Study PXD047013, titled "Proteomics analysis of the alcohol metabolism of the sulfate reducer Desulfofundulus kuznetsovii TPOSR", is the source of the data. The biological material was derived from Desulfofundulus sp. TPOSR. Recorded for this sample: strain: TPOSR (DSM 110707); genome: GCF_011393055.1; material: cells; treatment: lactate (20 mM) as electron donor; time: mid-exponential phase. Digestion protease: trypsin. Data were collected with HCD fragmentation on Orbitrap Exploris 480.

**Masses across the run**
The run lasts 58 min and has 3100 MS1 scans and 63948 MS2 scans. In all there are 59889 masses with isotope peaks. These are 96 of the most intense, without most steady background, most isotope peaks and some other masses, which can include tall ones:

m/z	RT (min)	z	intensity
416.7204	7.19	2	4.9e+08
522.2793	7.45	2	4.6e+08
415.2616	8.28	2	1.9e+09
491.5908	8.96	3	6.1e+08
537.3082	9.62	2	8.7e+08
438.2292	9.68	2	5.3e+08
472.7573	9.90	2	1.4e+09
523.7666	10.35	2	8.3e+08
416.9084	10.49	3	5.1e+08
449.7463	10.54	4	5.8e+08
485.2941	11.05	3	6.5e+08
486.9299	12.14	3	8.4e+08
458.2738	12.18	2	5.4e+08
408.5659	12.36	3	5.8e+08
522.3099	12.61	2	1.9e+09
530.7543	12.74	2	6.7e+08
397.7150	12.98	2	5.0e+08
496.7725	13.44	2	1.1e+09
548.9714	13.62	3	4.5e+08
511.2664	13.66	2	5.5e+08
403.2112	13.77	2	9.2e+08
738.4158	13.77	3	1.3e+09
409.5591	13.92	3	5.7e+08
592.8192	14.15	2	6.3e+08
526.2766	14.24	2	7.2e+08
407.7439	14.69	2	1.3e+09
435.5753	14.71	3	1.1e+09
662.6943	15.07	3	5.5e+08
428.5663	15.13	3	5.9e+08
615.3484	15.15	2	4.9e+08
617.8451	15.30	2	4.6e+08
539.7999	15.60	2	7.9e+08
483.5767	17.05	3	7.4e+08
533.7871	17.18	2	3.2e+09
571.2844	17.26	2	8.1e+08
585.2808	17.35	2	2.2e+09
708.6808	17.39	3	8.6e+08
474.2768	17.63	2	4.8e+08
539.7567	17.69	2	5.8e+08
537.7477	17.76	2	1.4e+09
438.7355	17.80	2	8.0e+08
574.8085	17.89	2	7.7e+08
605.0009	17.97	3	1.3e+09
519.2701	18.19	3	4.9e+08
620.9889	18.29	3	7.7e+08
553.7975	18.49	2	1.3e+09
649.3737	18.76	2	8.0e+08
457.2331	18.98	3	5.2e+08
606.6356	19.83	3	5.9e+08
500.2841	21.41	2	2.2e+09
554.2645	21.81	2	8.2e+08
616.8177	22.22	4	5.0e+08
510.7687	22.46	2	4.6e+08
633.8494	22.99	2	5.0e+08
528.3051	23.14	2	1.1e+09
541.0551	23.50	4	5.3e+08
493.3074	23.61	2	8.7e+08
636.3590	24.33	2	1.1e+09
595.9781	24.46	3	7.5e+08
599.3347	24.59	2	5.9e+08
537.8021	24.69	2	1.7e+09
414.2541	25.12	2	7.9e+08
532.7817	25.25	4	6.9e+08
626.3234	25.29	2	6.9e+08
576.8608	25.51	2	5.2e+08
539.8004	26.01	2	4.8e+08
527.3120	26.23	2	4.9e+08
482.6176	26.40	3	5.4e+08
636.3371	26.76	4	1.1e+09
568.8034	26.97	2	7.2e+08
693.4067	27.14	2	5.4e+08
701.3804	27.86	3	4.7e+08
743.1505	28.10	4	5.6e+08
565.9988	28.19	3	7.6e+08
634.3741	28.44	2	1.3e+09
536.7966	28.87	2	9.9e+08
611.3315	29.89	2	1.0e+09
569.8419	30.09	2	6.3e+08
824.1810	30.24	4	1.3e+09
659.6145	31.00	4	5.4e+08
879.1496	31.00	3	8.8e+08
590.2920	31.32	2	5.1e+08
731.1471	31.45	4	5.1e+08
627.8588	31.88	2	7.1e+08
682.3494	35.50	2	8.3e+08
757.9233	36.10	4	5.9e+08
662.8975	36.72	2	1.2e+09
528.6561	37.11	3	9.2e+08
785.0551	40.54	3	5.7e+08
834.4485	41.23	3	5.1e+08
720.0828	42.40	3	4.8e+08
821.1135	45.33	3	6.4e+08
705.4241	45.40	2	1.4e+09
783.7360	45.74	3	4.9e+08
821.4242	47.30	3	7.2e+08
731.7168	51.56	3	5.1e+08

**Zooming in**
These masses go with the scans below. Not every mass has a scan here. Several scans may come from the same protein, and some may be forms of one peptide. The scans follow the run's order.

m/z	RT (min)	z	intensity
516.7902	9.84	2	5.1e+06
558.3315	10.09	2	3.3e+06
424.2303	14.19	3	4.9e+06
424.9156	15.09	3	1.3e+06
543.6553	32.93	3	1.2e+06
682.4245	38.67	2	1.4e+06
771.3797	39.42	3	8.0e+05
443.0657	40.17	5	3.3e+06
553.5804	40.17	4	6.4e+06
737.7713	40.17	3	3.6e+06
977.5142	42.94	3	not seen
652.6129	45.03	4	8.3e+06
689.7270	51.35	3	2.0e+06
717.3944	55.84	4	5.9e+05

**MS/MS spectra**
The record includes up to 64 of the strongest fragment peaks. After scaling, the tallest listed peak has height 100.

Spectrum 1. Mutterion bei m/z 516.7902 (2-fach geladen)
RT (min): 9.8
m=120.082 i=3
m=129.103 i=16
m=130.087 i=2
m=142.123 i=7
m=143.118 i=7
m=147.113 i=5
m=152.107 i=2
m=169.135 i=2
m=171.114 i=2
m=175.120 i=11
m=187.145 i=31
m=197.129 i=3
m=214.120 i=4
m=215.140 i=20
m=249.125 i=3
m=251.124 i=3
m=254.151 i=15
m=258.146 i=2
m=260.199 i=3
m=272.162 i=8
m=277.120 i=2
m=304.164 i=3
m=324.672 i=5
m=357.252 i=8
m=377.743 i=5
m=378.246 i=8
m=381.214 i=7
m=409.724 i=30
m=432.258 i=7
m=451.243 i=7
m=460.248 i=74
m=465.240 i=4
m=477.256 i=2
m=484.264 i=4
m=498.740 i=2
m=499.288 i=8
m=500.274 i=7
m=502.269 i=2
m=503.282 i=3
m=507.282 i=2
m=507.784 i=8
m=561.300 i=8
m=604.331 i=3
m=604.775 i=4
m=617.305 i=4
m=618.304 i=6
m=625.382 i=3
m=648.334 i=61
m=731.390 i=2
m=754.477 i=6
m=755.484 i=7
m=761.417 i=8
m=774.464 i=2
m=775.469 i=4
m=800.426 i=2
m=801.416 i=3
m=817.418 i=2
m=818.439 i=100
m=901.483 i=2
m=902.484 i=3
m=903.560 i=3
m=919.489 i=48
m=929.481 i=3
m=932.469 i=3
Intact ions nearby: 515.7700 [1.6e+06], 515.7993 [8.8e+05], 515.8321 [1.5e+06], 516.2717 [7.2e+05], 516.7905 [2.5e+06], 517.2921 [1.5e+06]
Sequence: ITGISEKER 0.99
Peak labels: [(175.120, "y1"), (304.164, "y2"), (432.258, "y3"), (561.300, "y4"), (648.334, "y5"), (324.672, "y5 2+"), (761.417, "y6"), (381.214, "y6 2+"), (818.439, "y7"), (409.724, "y7 2+"), (919.489, "y8"), (460.248, "y8 2+"), (215.140, "b2"), (272.162, "b3"), (800.426, "y7-H2O"), (801.416, "y7-NH3"), (901.483, "y8-H2O"), (451.243, "y8-H2O 2+"), (197.129, "b2-H2O"), (254.151, "b3-H2O"), (187.145, "a2"), (507.784, "precursor-H2O 2+"), (143.118, "internal-GI-CO"), (171.114, "internal-GI"), (258.146, "internal-EK")]

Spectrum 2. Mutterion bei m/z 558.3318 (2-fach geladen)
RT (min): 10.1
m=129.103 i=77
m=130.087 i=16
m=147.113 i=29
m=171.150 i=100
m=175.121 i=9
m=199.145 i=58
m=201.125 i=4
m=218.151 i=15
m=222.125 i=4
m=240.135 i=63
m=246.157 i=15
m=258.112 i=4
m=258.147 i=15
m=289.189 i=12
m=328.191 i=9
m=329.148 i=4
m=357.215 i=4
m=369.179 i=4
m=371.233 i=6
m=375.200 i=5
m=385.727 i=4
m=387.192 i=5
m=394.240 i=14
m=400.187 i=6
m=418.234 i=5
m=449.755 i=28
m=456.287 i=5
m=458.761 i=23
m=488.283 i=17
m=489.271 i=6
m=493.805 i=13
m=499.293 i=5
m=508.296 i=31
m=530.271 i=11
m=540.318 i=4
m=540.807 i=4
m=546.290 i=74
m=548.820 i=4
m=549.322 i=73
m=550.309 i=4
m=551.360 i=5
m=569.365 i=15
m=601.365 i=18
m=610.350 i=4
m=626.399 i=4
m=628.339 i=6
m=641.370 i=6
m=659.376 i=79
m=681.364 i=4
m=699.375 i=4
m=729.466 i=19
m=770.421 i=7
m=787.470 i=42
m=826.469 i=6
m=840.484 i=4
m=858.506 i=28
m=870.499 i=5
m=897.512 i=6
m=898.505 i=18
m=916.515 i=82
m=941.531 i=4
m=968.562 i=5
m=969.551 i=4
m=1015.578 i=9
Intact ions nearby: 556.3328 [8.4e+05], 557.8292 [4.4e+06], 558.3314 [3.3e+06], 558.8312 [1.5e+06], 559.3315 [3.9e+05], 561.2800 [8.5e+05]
Sequence: EKEKLLEAR 0.90
Peak labels: [(175.121, "y1"), (246.157, "y2"), (375.200, "y3"), (488.283, "y4"), (601.365, "y5"), (729.466, "y6"), (858.506, "y7"), (493.805, "y8 2+"), (258.147, "b2"), (387.192, "b3"), (371.233, "b6 2+"), (870.499, "b7"), (941.531, "b8"), (840.484, "y7-H2O"), (240.135, "b2-H2O"), (369.179, "b3-H2O"), (610.350, "b5-H2O"), (549.322, "precursor-H2O 2+")]
Probable second peptide in the scan: VVEKIGAEAAK, charge 2, m/z 557.83; its peaks: y1 147.113, b2 199.145, y2 218.151, y3 289.189, b3 328.191, y4 418.234, b4 456.287, y5 489.271, y6 546.290, b5 569.365, y7 659.376, y8 787.470, b8 826.469, b9 897.512, y9 916.515, y10 1015.578

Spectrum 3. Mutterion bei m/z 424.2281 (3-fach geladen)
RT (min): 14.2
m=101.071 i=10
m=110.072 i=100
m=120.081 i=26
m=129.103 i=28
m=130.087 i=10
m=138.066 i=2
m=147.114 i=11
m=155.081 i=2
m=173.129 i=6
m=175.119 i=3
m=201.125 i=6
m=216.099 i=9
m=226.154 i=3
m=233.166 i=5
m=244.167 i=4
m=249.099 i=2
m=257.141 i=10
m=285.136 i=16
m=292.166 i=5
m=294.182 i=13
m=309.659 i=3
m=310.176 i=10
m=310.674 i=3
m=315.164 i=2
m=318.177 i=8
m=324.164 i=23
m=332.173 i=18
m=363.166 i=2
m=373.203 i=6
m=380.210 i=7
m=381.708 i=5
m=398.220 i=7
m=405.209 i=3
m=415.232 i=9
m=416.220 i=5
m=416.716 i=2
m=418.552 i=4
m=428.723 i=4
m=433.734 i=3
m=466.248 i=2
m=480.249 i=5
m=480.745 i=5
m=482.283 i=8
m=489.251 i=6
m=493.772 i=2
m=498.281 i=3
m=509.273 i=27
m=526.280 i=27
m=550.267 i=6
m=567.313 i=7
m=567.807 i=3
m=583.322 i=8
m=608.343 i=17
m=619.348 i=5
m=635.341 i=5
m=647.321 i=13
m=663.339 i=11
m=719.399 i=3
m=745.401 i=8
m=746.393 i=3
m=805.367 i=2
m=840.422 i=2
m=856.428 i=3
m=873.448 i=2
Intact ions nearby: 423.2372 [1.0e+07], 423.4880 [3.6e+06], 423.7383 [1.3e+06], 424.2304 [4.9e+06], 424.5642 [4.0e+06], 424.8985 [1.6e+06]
Sequence: HFIQHVSQFK 0.99
Peak labels: [(147.114, "y1"), (294.182, "y2"), (509.273, "y4"), (608.343, "y5"), (745.401, "y6"), (373.203, "y6 2+"), (493.772, "y8 2+"), (567.313, "y9 2+"), (285.136, "b2"), (398.220, "b3"), (526.280, "b4"), (663.339, "b5"), (332.173, "b5 2+"), (381.708, "b6 2+"), (489.251, "b8 2+"), (129.103, "y1-H2O"), (130.087, "y1-NH3"), (856.428, "y7-NH3"), (428.723, "y7-NH3 2+"), (380.210, "b3-H2O"), (416.220, "b7-H2O 2+"), (480.249, "b8-H2O 2+"), (257.141, "a2"), (498.281, "a4"), (635.341, "a5"), (418.552, "precursor-NH3 3+"), (216.099, "internal-SQ"), (363.166, "internal-SQF"), (101.071, "Q immonium"), (110.072, "H immonium"), (120.081, "F immonium")]

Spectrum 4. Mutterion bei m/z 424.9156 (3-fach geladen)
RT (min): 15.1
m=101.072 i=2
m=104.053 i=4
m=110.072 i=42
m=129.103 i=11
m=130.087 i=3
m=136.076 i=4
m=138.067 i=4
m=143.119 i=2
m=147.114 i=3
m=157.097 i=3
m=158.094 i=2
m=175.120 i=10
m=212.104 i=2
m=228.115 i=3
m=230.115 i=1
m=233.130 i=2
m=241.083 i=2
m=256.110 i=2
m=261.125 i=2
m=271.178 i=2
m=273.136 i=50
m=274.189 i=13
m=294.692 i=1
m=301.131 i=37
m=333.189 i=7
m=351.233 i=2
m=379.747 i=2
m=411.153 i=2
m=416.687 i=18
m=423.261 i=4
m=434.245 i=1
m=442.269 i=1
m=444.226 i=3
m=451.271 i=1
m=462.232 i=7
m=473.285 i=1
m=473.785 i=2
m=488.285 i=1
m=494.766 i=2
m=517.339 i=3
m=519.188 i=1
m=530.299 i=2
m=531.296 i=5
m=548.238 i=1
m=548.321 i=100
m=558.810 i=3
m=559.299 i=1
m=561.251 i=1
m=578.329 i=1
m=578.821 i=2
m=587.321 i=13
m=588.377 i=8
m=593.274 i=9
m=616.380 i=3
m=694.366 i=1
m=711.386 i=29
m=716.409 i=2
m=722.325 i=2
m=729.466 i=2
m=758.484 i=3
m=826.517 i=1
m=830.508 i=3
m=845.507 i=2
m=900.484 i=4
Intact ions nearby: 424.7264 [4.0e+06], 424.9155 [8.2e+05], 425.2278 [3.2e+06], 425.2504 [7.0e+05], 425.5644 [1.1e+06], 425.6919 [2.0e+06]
Sequence: VGGTQTIKVDVR 0.90
Peak labels: [(175.120, "y1"), (274.189, "y2"), (488.285, "y4"), (616.380, "y5"), (729.466, "y6"), (830.508, "y7"), (157.097, "b2"), (158.094, "y1-NH3"), (578.329, "y11-H2O 2+"), (578.821, "y11-NH3 2+"), (434.245, "b9-NH3 2+"), (129.103, "a2"), (101.072, "Q immonium")]

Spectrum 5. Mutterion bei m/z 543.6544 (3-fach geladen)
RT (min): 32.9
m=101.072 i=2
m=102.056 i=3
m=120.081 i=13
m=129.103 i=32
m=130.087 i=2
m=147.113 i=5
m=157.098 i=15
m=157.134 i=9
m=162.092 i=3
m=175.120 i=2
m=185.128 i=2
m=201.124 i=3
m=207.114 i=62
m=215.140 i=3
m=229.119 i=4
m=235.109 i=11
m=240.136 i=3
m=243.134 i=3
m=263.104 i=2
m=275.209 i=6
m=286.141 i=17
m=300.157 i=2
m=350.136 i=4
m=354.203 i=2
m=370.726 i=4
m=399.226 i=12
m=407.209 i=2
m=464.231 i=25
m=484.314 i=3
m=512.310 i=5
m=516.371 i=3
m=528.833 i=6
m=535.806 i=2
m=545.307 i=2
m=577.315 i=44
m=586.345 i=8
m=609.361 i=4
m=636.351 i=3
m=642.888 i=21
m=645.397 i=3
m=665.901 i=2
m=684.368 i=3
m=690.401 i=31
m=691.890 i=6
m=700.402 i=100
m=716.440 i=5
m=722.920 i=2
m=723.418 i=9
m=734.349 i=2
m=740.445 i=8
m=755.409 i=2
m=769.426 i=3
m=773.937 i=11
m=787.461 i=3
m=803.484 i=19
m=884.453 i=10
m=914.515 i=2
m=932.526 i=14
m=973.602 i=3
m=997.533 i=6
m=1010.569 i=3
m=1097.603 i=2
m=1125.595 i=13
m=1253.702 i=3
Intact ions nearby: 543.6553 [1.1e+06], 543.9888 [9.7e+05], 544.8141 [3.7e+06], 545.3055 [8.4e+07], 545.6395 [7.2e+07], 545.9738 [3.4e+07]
Sequence: ALDLMLAVLREKEK 0.60
Peak labels: [(147.113, "y1"), (722.920, "y12 2+"), (185.128, "b2"), (300.157, "b3"), (129.103, "y1-H2O"), (130.087, "y1-NH3"), (157.134, "a2"), (102.056, "E immonium")]

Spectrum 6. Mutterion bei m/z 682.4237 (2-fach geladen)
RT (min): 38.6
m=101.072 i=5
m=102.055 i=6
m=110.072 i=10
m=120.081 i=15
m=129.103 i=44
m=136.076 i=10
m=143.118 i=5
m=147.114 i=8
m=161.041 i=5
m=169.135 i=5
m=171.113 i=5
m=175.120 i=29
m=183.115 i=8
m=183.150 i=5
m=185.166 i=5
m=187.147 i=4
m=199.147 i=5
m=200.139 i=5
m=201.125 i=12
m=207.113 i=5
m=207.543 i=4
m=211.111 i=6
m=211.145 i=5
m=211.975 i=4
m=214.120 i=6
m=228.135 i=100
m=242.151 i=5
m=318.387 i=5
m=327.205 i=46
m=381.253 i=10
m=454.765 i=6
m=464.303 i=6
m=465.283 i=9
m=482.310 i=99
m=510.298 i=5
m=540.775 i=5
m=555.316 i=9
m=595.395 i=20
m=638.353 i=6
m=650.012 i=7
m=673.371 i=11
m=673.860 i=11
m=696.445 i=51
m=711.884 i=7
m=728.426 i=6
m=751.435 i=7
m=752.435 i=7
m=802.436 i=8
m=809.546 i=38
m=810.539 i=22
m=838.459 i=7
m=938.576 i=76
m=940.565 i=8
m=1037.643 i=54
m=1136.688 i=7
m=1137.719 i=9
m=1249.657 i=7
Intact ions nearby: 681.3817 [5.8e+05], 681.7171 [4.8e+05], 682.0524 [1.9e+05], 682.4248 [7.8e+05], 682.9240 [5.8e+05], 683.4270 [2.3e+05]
Sequence: LNVVEITIPPLR 0.99
Peak labels: [(175.120, "y1"), (482.310, "y4"), (595.395, "y5"), (696.445, "y6"), (938.576, "y8"), (1037.643, "y9"), (228.135, "b2"), (327.205, "b3"), (555.316, "b5"), (464.303, "y4-H2O"), (465.283, "y4-NH3"), (211.111, "b2-NH3"), (751.435, "b7-H2O"), (200.139, "a2"), (183.150, "internal-IP-CO"), (199.147, "internal-VV"), (211.145, "internal-IP"), (214.120, "internal-NV"), (102.055, "E immonium")]

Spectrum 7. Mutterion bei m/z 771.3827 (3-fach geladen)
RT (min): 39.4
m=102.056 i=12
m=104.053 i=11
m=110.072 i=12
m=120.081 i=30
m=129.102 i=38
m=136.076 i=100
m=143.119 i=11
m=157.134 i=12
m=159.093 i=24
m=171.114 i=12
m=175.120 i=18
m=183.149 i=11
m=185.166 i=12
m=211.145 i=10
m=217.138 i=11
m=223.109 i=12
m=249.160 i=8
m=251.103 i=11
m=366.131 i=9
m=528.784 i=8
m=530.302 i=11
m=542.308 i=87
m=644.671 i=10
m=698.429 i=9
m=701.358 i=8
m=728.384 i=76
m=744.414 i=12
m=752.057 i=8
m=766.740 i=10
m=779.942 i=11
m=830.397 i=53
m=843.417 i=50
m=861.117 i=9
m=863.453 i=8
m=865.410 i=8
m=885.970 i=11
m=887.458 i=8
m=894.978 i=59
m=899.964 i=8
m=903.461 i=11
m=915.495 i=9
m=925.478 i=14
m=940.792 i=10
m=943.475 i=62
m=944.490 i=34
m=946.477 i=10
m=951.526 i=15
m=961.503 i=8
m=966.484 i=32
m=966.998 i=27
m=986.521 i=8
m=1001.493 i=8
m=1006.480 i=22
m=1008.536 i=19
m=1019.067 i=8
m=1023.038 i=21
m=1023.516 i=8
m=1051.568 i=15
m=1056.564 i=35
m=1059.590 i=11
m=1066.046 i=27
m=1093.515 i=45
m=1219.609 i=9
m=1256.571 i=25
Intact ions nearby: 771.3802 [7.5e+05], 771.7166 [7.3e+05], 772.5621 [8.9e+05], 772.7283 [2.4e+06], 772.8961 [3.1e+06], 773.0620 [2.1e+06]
Sequence: GLSKDAEEILYSYDWPGNVR 0.99
Peak labels: [(175.120, "y1"), (542.308, "y5"), (728.384, "y6"), (843.417, "y7"), (1006.480, "y8"), (1093.515, "y9"), (1256.571, "y10"), (171.114, "b2"), (701.358, "b7"), (830.397, "b8"), (943.475, "b9"), (1056.564, "b10"), (528.784, "b10 2+"), (925.478, "b9-H2O"), (143.119, "a2"), (223.109, "internal-YS-CO"), (251.103, "internal-YS"), (366.131, "internal-SYD"), (102.056, "E immonium"), (136.076, "Y immonium"), (159.093, "W immonium")]

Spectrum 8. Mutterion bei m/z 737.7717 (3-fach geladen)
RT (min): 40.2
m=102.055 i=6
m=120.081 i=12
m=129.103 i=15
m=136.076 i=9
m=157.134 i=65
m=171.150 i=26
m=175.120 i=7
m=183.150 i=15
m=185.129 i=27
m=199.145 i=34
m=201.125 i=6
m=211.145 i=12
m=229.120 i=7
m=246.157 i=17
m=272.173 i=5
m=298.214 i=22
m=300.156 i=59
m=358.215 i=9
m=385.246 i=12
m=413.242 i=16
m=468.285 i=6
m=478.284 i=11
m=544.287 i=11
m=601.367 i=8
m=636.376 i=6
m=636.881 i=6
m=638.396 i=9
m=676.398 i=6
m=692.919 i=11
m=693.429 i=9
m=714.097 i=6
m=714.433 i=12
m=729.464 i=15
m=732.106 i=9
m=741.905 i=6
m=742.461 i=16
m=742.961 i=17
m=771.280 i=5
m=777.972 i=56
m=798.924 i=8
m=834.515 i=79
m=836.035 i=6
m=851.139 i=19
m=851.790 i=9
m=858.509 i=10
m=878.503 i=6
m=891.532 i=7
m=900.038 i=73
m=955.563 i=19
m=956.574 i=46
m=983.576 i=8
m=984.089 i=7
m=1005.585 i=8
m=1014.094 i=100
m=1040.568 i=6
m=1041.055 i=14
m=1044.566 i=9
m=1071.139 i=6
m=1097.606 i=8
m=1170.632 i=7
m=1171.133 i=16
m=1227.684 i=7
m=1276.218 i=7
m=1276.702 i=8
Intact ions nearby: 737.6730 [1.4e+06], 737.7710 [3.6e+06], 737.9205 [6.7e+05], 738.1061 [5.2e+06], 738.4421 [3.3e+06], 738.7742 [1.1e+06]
Against scan 2, the neutral mass is about 1095.64 Da heavier. Shared peaks include that scan's y1, y2, y5, y6 and y7.
Sequence: ALDLMLAVLREKEKLLEAR 0.99
Peak labels: [(175.120, "y1"), (246.157, "y2"), (601.367, "y5"), (729.464, "y6"), (858.509, "y7"), (636.376, "y10 2+"), (692.919, "y11 2+"), (742.461, "y12 2+"), (777.972, "y13 2+"), (834.515, "y14 2+"), (900.038, "y15 2+"), (956.574, "y16 2+"), (1014.094, "y17 2+"), (676.398, "y17 3+"), (185.129, "b2"), (300.156, "b3"), (413.242, "b4"), (544.287, "b5"), (983.576, "b17 2+"), (891.532, "y15-NH3 2+"), (1005.585, "y17-NH3 2+"), (157.134, "a2"), (385.246, "a4"), (201.125, "internal-LD-CO"), (229.120, "internal-LD"), (358.215, "internal-LML"), (102.055, "E immonium"), (636.881, "y10 2+ 13C"), (742.961, "y12 2+ 13C")]

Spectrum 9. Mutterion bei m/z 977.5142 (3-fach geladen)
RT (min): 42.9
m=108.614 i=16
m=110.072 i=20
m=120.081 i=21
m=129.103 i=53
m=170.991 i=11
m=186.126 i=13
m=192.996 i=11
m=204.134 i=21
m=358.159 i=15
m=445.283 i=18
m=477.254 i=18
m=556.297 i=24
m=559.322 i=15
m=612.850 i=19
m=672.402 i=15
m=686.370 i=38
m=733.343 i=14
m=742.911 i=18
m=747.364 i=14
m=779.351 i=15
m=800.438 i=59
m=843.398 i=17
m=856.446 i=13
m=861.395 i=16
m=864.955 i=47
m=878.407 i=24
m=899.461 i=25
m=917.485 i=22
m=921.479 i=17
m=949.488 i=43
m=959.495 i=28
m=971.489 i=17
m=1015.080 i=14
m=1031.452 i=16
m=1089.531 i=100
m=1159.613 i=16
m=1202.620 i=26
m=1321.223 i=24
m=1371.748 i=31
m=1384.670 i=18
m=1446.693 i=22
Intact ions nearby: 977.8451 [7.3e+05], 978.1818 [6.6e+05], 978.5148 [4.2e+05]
Sequence: IGKFELAHGGTIFLDEIGDMNLNLQGK 0.90
Peak labels: [(204.134, "y2"), (445.283, "y4"), (559.322, "y5"), (672.402, "y6"), (917.485, "y8"), (1089.531, "y10"), (1202.620, "y11"), (1446.693, "y13"), (556.297, "b11 2+"), (612.850, "b12 2+"), (1371.748, "b13"), (686.370, "b13 2+"), (742.911, "b14 2+"), (800.438, "b15 2+"), (864.955, "b16 2+"), (921.479, "b17 2+"), (129.103, "y1-H2O"), (186.126, "y2-H2O"), (856.446, "b16-NH3 2+"), (971.489, "precursor-H2O 3+"), (358.159, "internal-LDE"), (110.072, "H immonium"), (120.081, "F immonium")]

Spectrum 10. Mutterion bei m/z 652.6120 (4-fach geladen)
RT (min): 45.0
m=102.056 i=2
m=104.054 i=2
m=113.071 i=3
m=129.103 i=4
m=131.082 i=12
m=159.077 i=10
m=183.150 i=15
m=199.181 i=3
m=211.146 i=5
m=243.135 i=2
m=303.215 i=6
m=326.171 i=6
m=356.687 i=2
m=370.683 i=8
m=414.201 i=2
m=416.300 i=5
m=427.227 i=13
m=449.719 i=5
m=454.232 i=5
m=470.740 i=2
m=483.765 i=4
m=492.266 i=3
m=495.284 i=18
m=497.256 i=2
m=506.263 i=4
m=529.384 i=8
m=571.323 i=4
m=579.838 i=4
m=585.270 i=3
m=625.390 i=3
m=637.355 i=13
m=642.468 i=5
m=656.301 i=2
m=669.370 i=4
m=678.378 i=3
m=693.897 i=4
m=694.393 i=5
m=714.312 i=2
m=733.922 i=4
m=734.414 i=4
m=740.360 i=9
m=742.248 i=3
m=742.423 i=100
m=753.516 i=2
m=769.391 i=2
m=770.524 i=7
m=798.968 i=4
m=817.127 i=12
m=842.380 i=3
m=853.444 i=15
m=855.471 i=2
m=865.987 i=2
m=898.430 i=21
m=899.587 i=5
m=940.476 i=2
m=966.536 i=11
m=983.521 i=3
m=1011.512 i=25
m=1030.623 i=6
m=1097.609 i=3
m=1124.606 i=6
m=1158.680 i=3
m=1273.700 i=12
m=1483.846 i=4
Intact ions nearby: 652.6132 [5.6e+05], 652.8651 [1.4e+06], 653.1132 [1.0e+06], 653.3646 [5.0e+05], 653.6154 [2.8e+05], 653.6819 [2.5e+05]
Sequence: ASPERDIELIPIDQMEQLLIRK 0.99
Peak labels: [(303.215, "y2"), (416.300, "y3"), (529.384, "y4"), (642.468, "y5"), (770.524, "y6"), (1030.623, "y8"), (1158.680, "y9"), (579.838, "y9 2+"), (1273.700, "y10"), (637.355, "y10 2+"), (693.897, "y11 2+"), (1483.846, "y12"), (742.423, "y12 2+"), (495.284, "y12 3+"), (798.968, "y13 2+"), (817.127, "y20 3+"), (159.077, "b2"), (656.301, "b6"), (769.391, "b7"), (898.430, "b8"), (449.719, "b8 2+"), (1011.512, "b9"), (506.263, "b9 2+"), (1124.606, "b10"), (129.103, "y1-H2O"), (571.323, "y9-NH3 2+"), (497.256, "b9-H2O 2+"), (131.082, "a2"), (983.521, "a9"), (183.150, "internal-IP-CO"), (211.146, "internal-IP"), (243.135, "internal-IE"), (326.171, "internal-PID"), (454.232, "internal-PIDQ"), (585.270, "internal-PIDQM"), (714.312, "internal-PIDQME"), (740.360, "internal-PERDIE"), (102.056, "E immonium"), (104.054, "M immonium"), (694.393, "y11 2+ 13C")]

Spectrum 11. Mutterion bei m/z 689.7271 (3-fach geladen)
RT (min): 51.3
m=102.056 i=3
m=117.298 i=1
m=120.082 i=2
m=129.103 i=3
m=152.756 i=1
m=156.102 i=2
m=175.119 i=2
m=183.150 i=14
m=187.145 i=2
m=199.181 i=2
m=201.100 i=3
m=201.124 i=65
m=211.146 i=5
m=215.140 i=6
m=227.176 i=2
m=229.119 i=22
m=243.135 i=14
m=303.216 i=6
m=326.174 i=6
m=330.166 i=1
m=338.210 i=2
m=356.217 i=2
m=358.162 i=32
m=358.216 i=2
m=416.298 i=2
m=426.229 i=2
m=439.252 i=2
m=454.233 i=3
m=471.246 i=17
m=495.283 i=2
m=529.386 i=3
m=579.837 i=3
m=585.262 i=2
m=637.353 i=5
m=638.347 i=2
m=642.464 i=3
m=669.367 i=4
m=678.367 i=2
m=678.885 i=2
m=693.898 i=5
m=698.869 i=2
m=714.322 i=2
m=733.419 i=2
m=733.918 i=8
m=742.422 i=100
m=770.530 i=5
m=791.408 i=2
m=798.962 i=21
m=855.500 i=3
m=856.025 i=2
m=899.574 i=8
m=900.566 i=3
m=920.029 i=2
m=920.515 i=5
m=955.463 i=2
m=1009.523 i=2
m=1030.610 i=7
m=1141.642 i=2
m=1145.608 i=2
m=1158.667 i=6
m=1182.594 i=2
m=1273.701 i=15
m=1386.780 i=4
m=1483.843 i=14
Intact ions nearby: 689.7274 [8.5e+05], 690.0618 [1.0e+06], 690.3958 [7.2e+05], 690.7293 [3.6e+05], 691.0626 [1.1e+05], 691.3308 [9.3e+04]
Against scan 10, the neutral mass is about 540.26 Da lighter. Shared peaks include that scan's y9, y9 2+, y10, y10 2+, y11 2+, y12, y12 2+ and y13 2+. Moved by the same mass: scan 10's b8 to 358.162 (b3 here), b9 to 471.246 (b4 here).
Sequence: DIELIPIDQMEQLLIRK 0.99
Peak labels: [(303.216, "y2"), (416.298, "y3"), (529.386, "y4"), (642.464, "y5"), (770.530, "y6"), (899.574, "y7"), (1030.610, "y8"), (1158.667, "y9"), (579.837, "y9 2+"), (1273.701, "y10"), (637.353, "y10 2+"), (1386.780, "y11"), (693.898, "y11 2+"), (1483.843, "y12"), (742.422, "y12 2+"), (798.962, "y13 2+"), (855.500, "y14 2+"), (920.029, "y15 2+"), (229.119, "b2"), (358.162, "b3"), (471.246, "b4"), (129.103, "y1-H2O"), (1141.642, "y9-NH3"), (733.419, "y12-H2O 2+"), (733.918, "y12-NH3 2+"), (201.124, "a2"), (330.166, "a3"), (183.150, "internal-IP-CO"), (199.181, "internal-LI-CO"), (211.146, "internal-IP"), (215.140, "internal-IE-CO"), (227.176, "internal-LI"), (243.135, "internal-IE"), (326.174, "internal-PID"), (338.210, "internal-IEL-H2O"), (356.217, "internal-IEL"), (454.233, "internal-PIDQ"), (102.056, "E immonium")]

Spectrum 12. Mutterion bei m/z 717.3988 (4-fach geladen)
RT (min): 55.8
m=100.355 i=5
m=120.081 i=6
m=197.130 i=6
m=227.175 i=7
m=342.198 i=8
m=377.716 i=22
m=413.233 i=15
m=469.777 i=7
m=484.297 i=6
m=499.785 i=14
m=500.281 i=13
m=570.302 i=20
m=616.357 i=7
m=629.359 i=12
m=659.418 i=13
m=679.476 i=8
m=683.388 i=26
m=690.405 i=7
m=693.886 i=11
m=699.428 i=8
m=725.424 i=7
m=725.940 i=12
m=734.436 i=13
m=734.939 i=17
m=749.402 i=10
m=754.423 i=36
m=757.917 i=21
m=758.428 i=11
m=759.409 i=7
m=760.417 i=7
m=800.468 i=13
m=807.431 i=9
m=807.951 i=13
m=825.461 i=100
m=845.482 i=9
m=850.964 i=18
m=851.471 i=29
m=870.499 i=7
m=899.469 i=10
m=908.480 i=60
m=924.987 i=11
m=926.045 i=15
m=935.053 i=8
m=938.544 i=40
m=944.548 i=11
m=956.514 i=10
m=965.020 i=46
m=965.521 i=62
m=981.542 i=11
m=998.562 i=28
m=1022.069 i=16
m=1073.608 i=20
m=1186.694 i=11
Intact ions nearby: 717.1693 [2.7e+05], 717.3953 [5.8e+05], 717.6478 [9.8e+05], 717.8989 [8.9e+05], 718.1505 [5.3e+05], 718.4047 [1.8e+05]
Sequence: RVQGELAAILDSVQEAIEVADSRGVIK 0.99
Peak labels: [(659.418, "y6"), (845.482, "y8"), (944.548, "y9"), (1073.608, "y10"), (1186.694, "y11"), (629.359, "y12 2+"), (693.886, "y13 2+"), (757.917, "y14 2+"), (850.964, "y16 2+"), (908.480, "y17 2+"), (965.020, "y18 2+"), (570.302, "b5"), (683.388, "b6"), (342.198, "b6 2+"), (754.423, "b7"), (377.716, "b7 2+"), (825.461, "b8"), (413.233, "b8 2+"), (938.544, "b9"), (469.777, "b9 2+"), (749.402, "y14-NH3 2+"), (899.469, "y17-H2O 2+"), (956.514, "y18-NH3 2+"), (227.175, "internal-IL"), (851.471, "y16 2+ 13C"), (965.521, "y18 2+ 13C")]

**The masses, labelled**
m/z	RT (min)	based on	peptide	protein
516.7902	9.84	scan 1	ITGISEKER	PAS domain S-box-containing protein (A0A1M6BKA0)
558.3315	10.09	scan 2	EKEKLLEAR	PAS domain S-box-containing protein (A0A1M6BKA0)
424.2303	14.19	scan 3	HFIQHVSQFK	PAS domain S-box-containing protein (A0A1M6BKA0)
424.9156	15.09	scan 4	VGGTQTIKVDVR	PAS domain S-box-containing protein (A0A1M6BKA0)
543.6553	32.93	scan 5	ALDLMLAVLREKEK (uncertain)	PAS domain S-box-containing protein (A0A1M6BKA0), if the peptide is right
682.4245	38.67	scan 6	LNVVEITIPPLR	PAS domain S-box-containing protein (A0A1M6BKA0)
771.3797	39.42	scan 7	GLSKDAEEILYSYDWPGNVR	PAS domain S-box-containing protein (A0A1M6BKA0)
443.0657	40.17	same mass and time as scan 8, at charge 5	ALDLMLAVLREKEKLLEAR	PAS domain S-box-containing protein (A0A1M6BKA0)
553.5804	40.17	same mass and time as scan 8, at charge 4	ALDLMLAVLREKEKLLEAR	PAS domain S-box-containing protein (A0A1M6BKA0)
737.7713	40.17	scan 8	ALDLMLAVLREKEKLLEAR	PAS domain S-box-containing protein (A0A1M6BKA0)
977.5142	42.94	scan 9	IGKFELAHGGTIFLDEIGDMNLNLQGK	PAS domain S-box-containing protein (A0A1M6BKA0)
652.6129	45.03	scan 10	ASPERDIELIPIDQMEQLLIRK	PAS domain S-box-containing protein (A0A1M6BKA0)
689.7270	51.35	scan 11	DIELIPIDQMEQLLIRK	PAS domain S-box-containing protein (A0A1M6BKA0)
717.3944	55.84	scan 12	RVQGELAAILDSVQEAIEVADSRGVIK	PAS domain S-box-containing protein (A0A1M6BKA0)

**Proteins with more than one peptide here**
- Scans 1, 2, 3, 4, 6, 7, 8, 9, 10, 11 and 12: 11 peptides of PAS domain S-box-containing protein (SAMN02745219_00425, A0A1M6BKA0, Desulfofundulus thermosubterraneus). These scans cover residues 97-142, 151-159, 342-368, 381-392, 418-429, 456-475 and 497-528 of its 568 residues. Scan 5 may belong here too.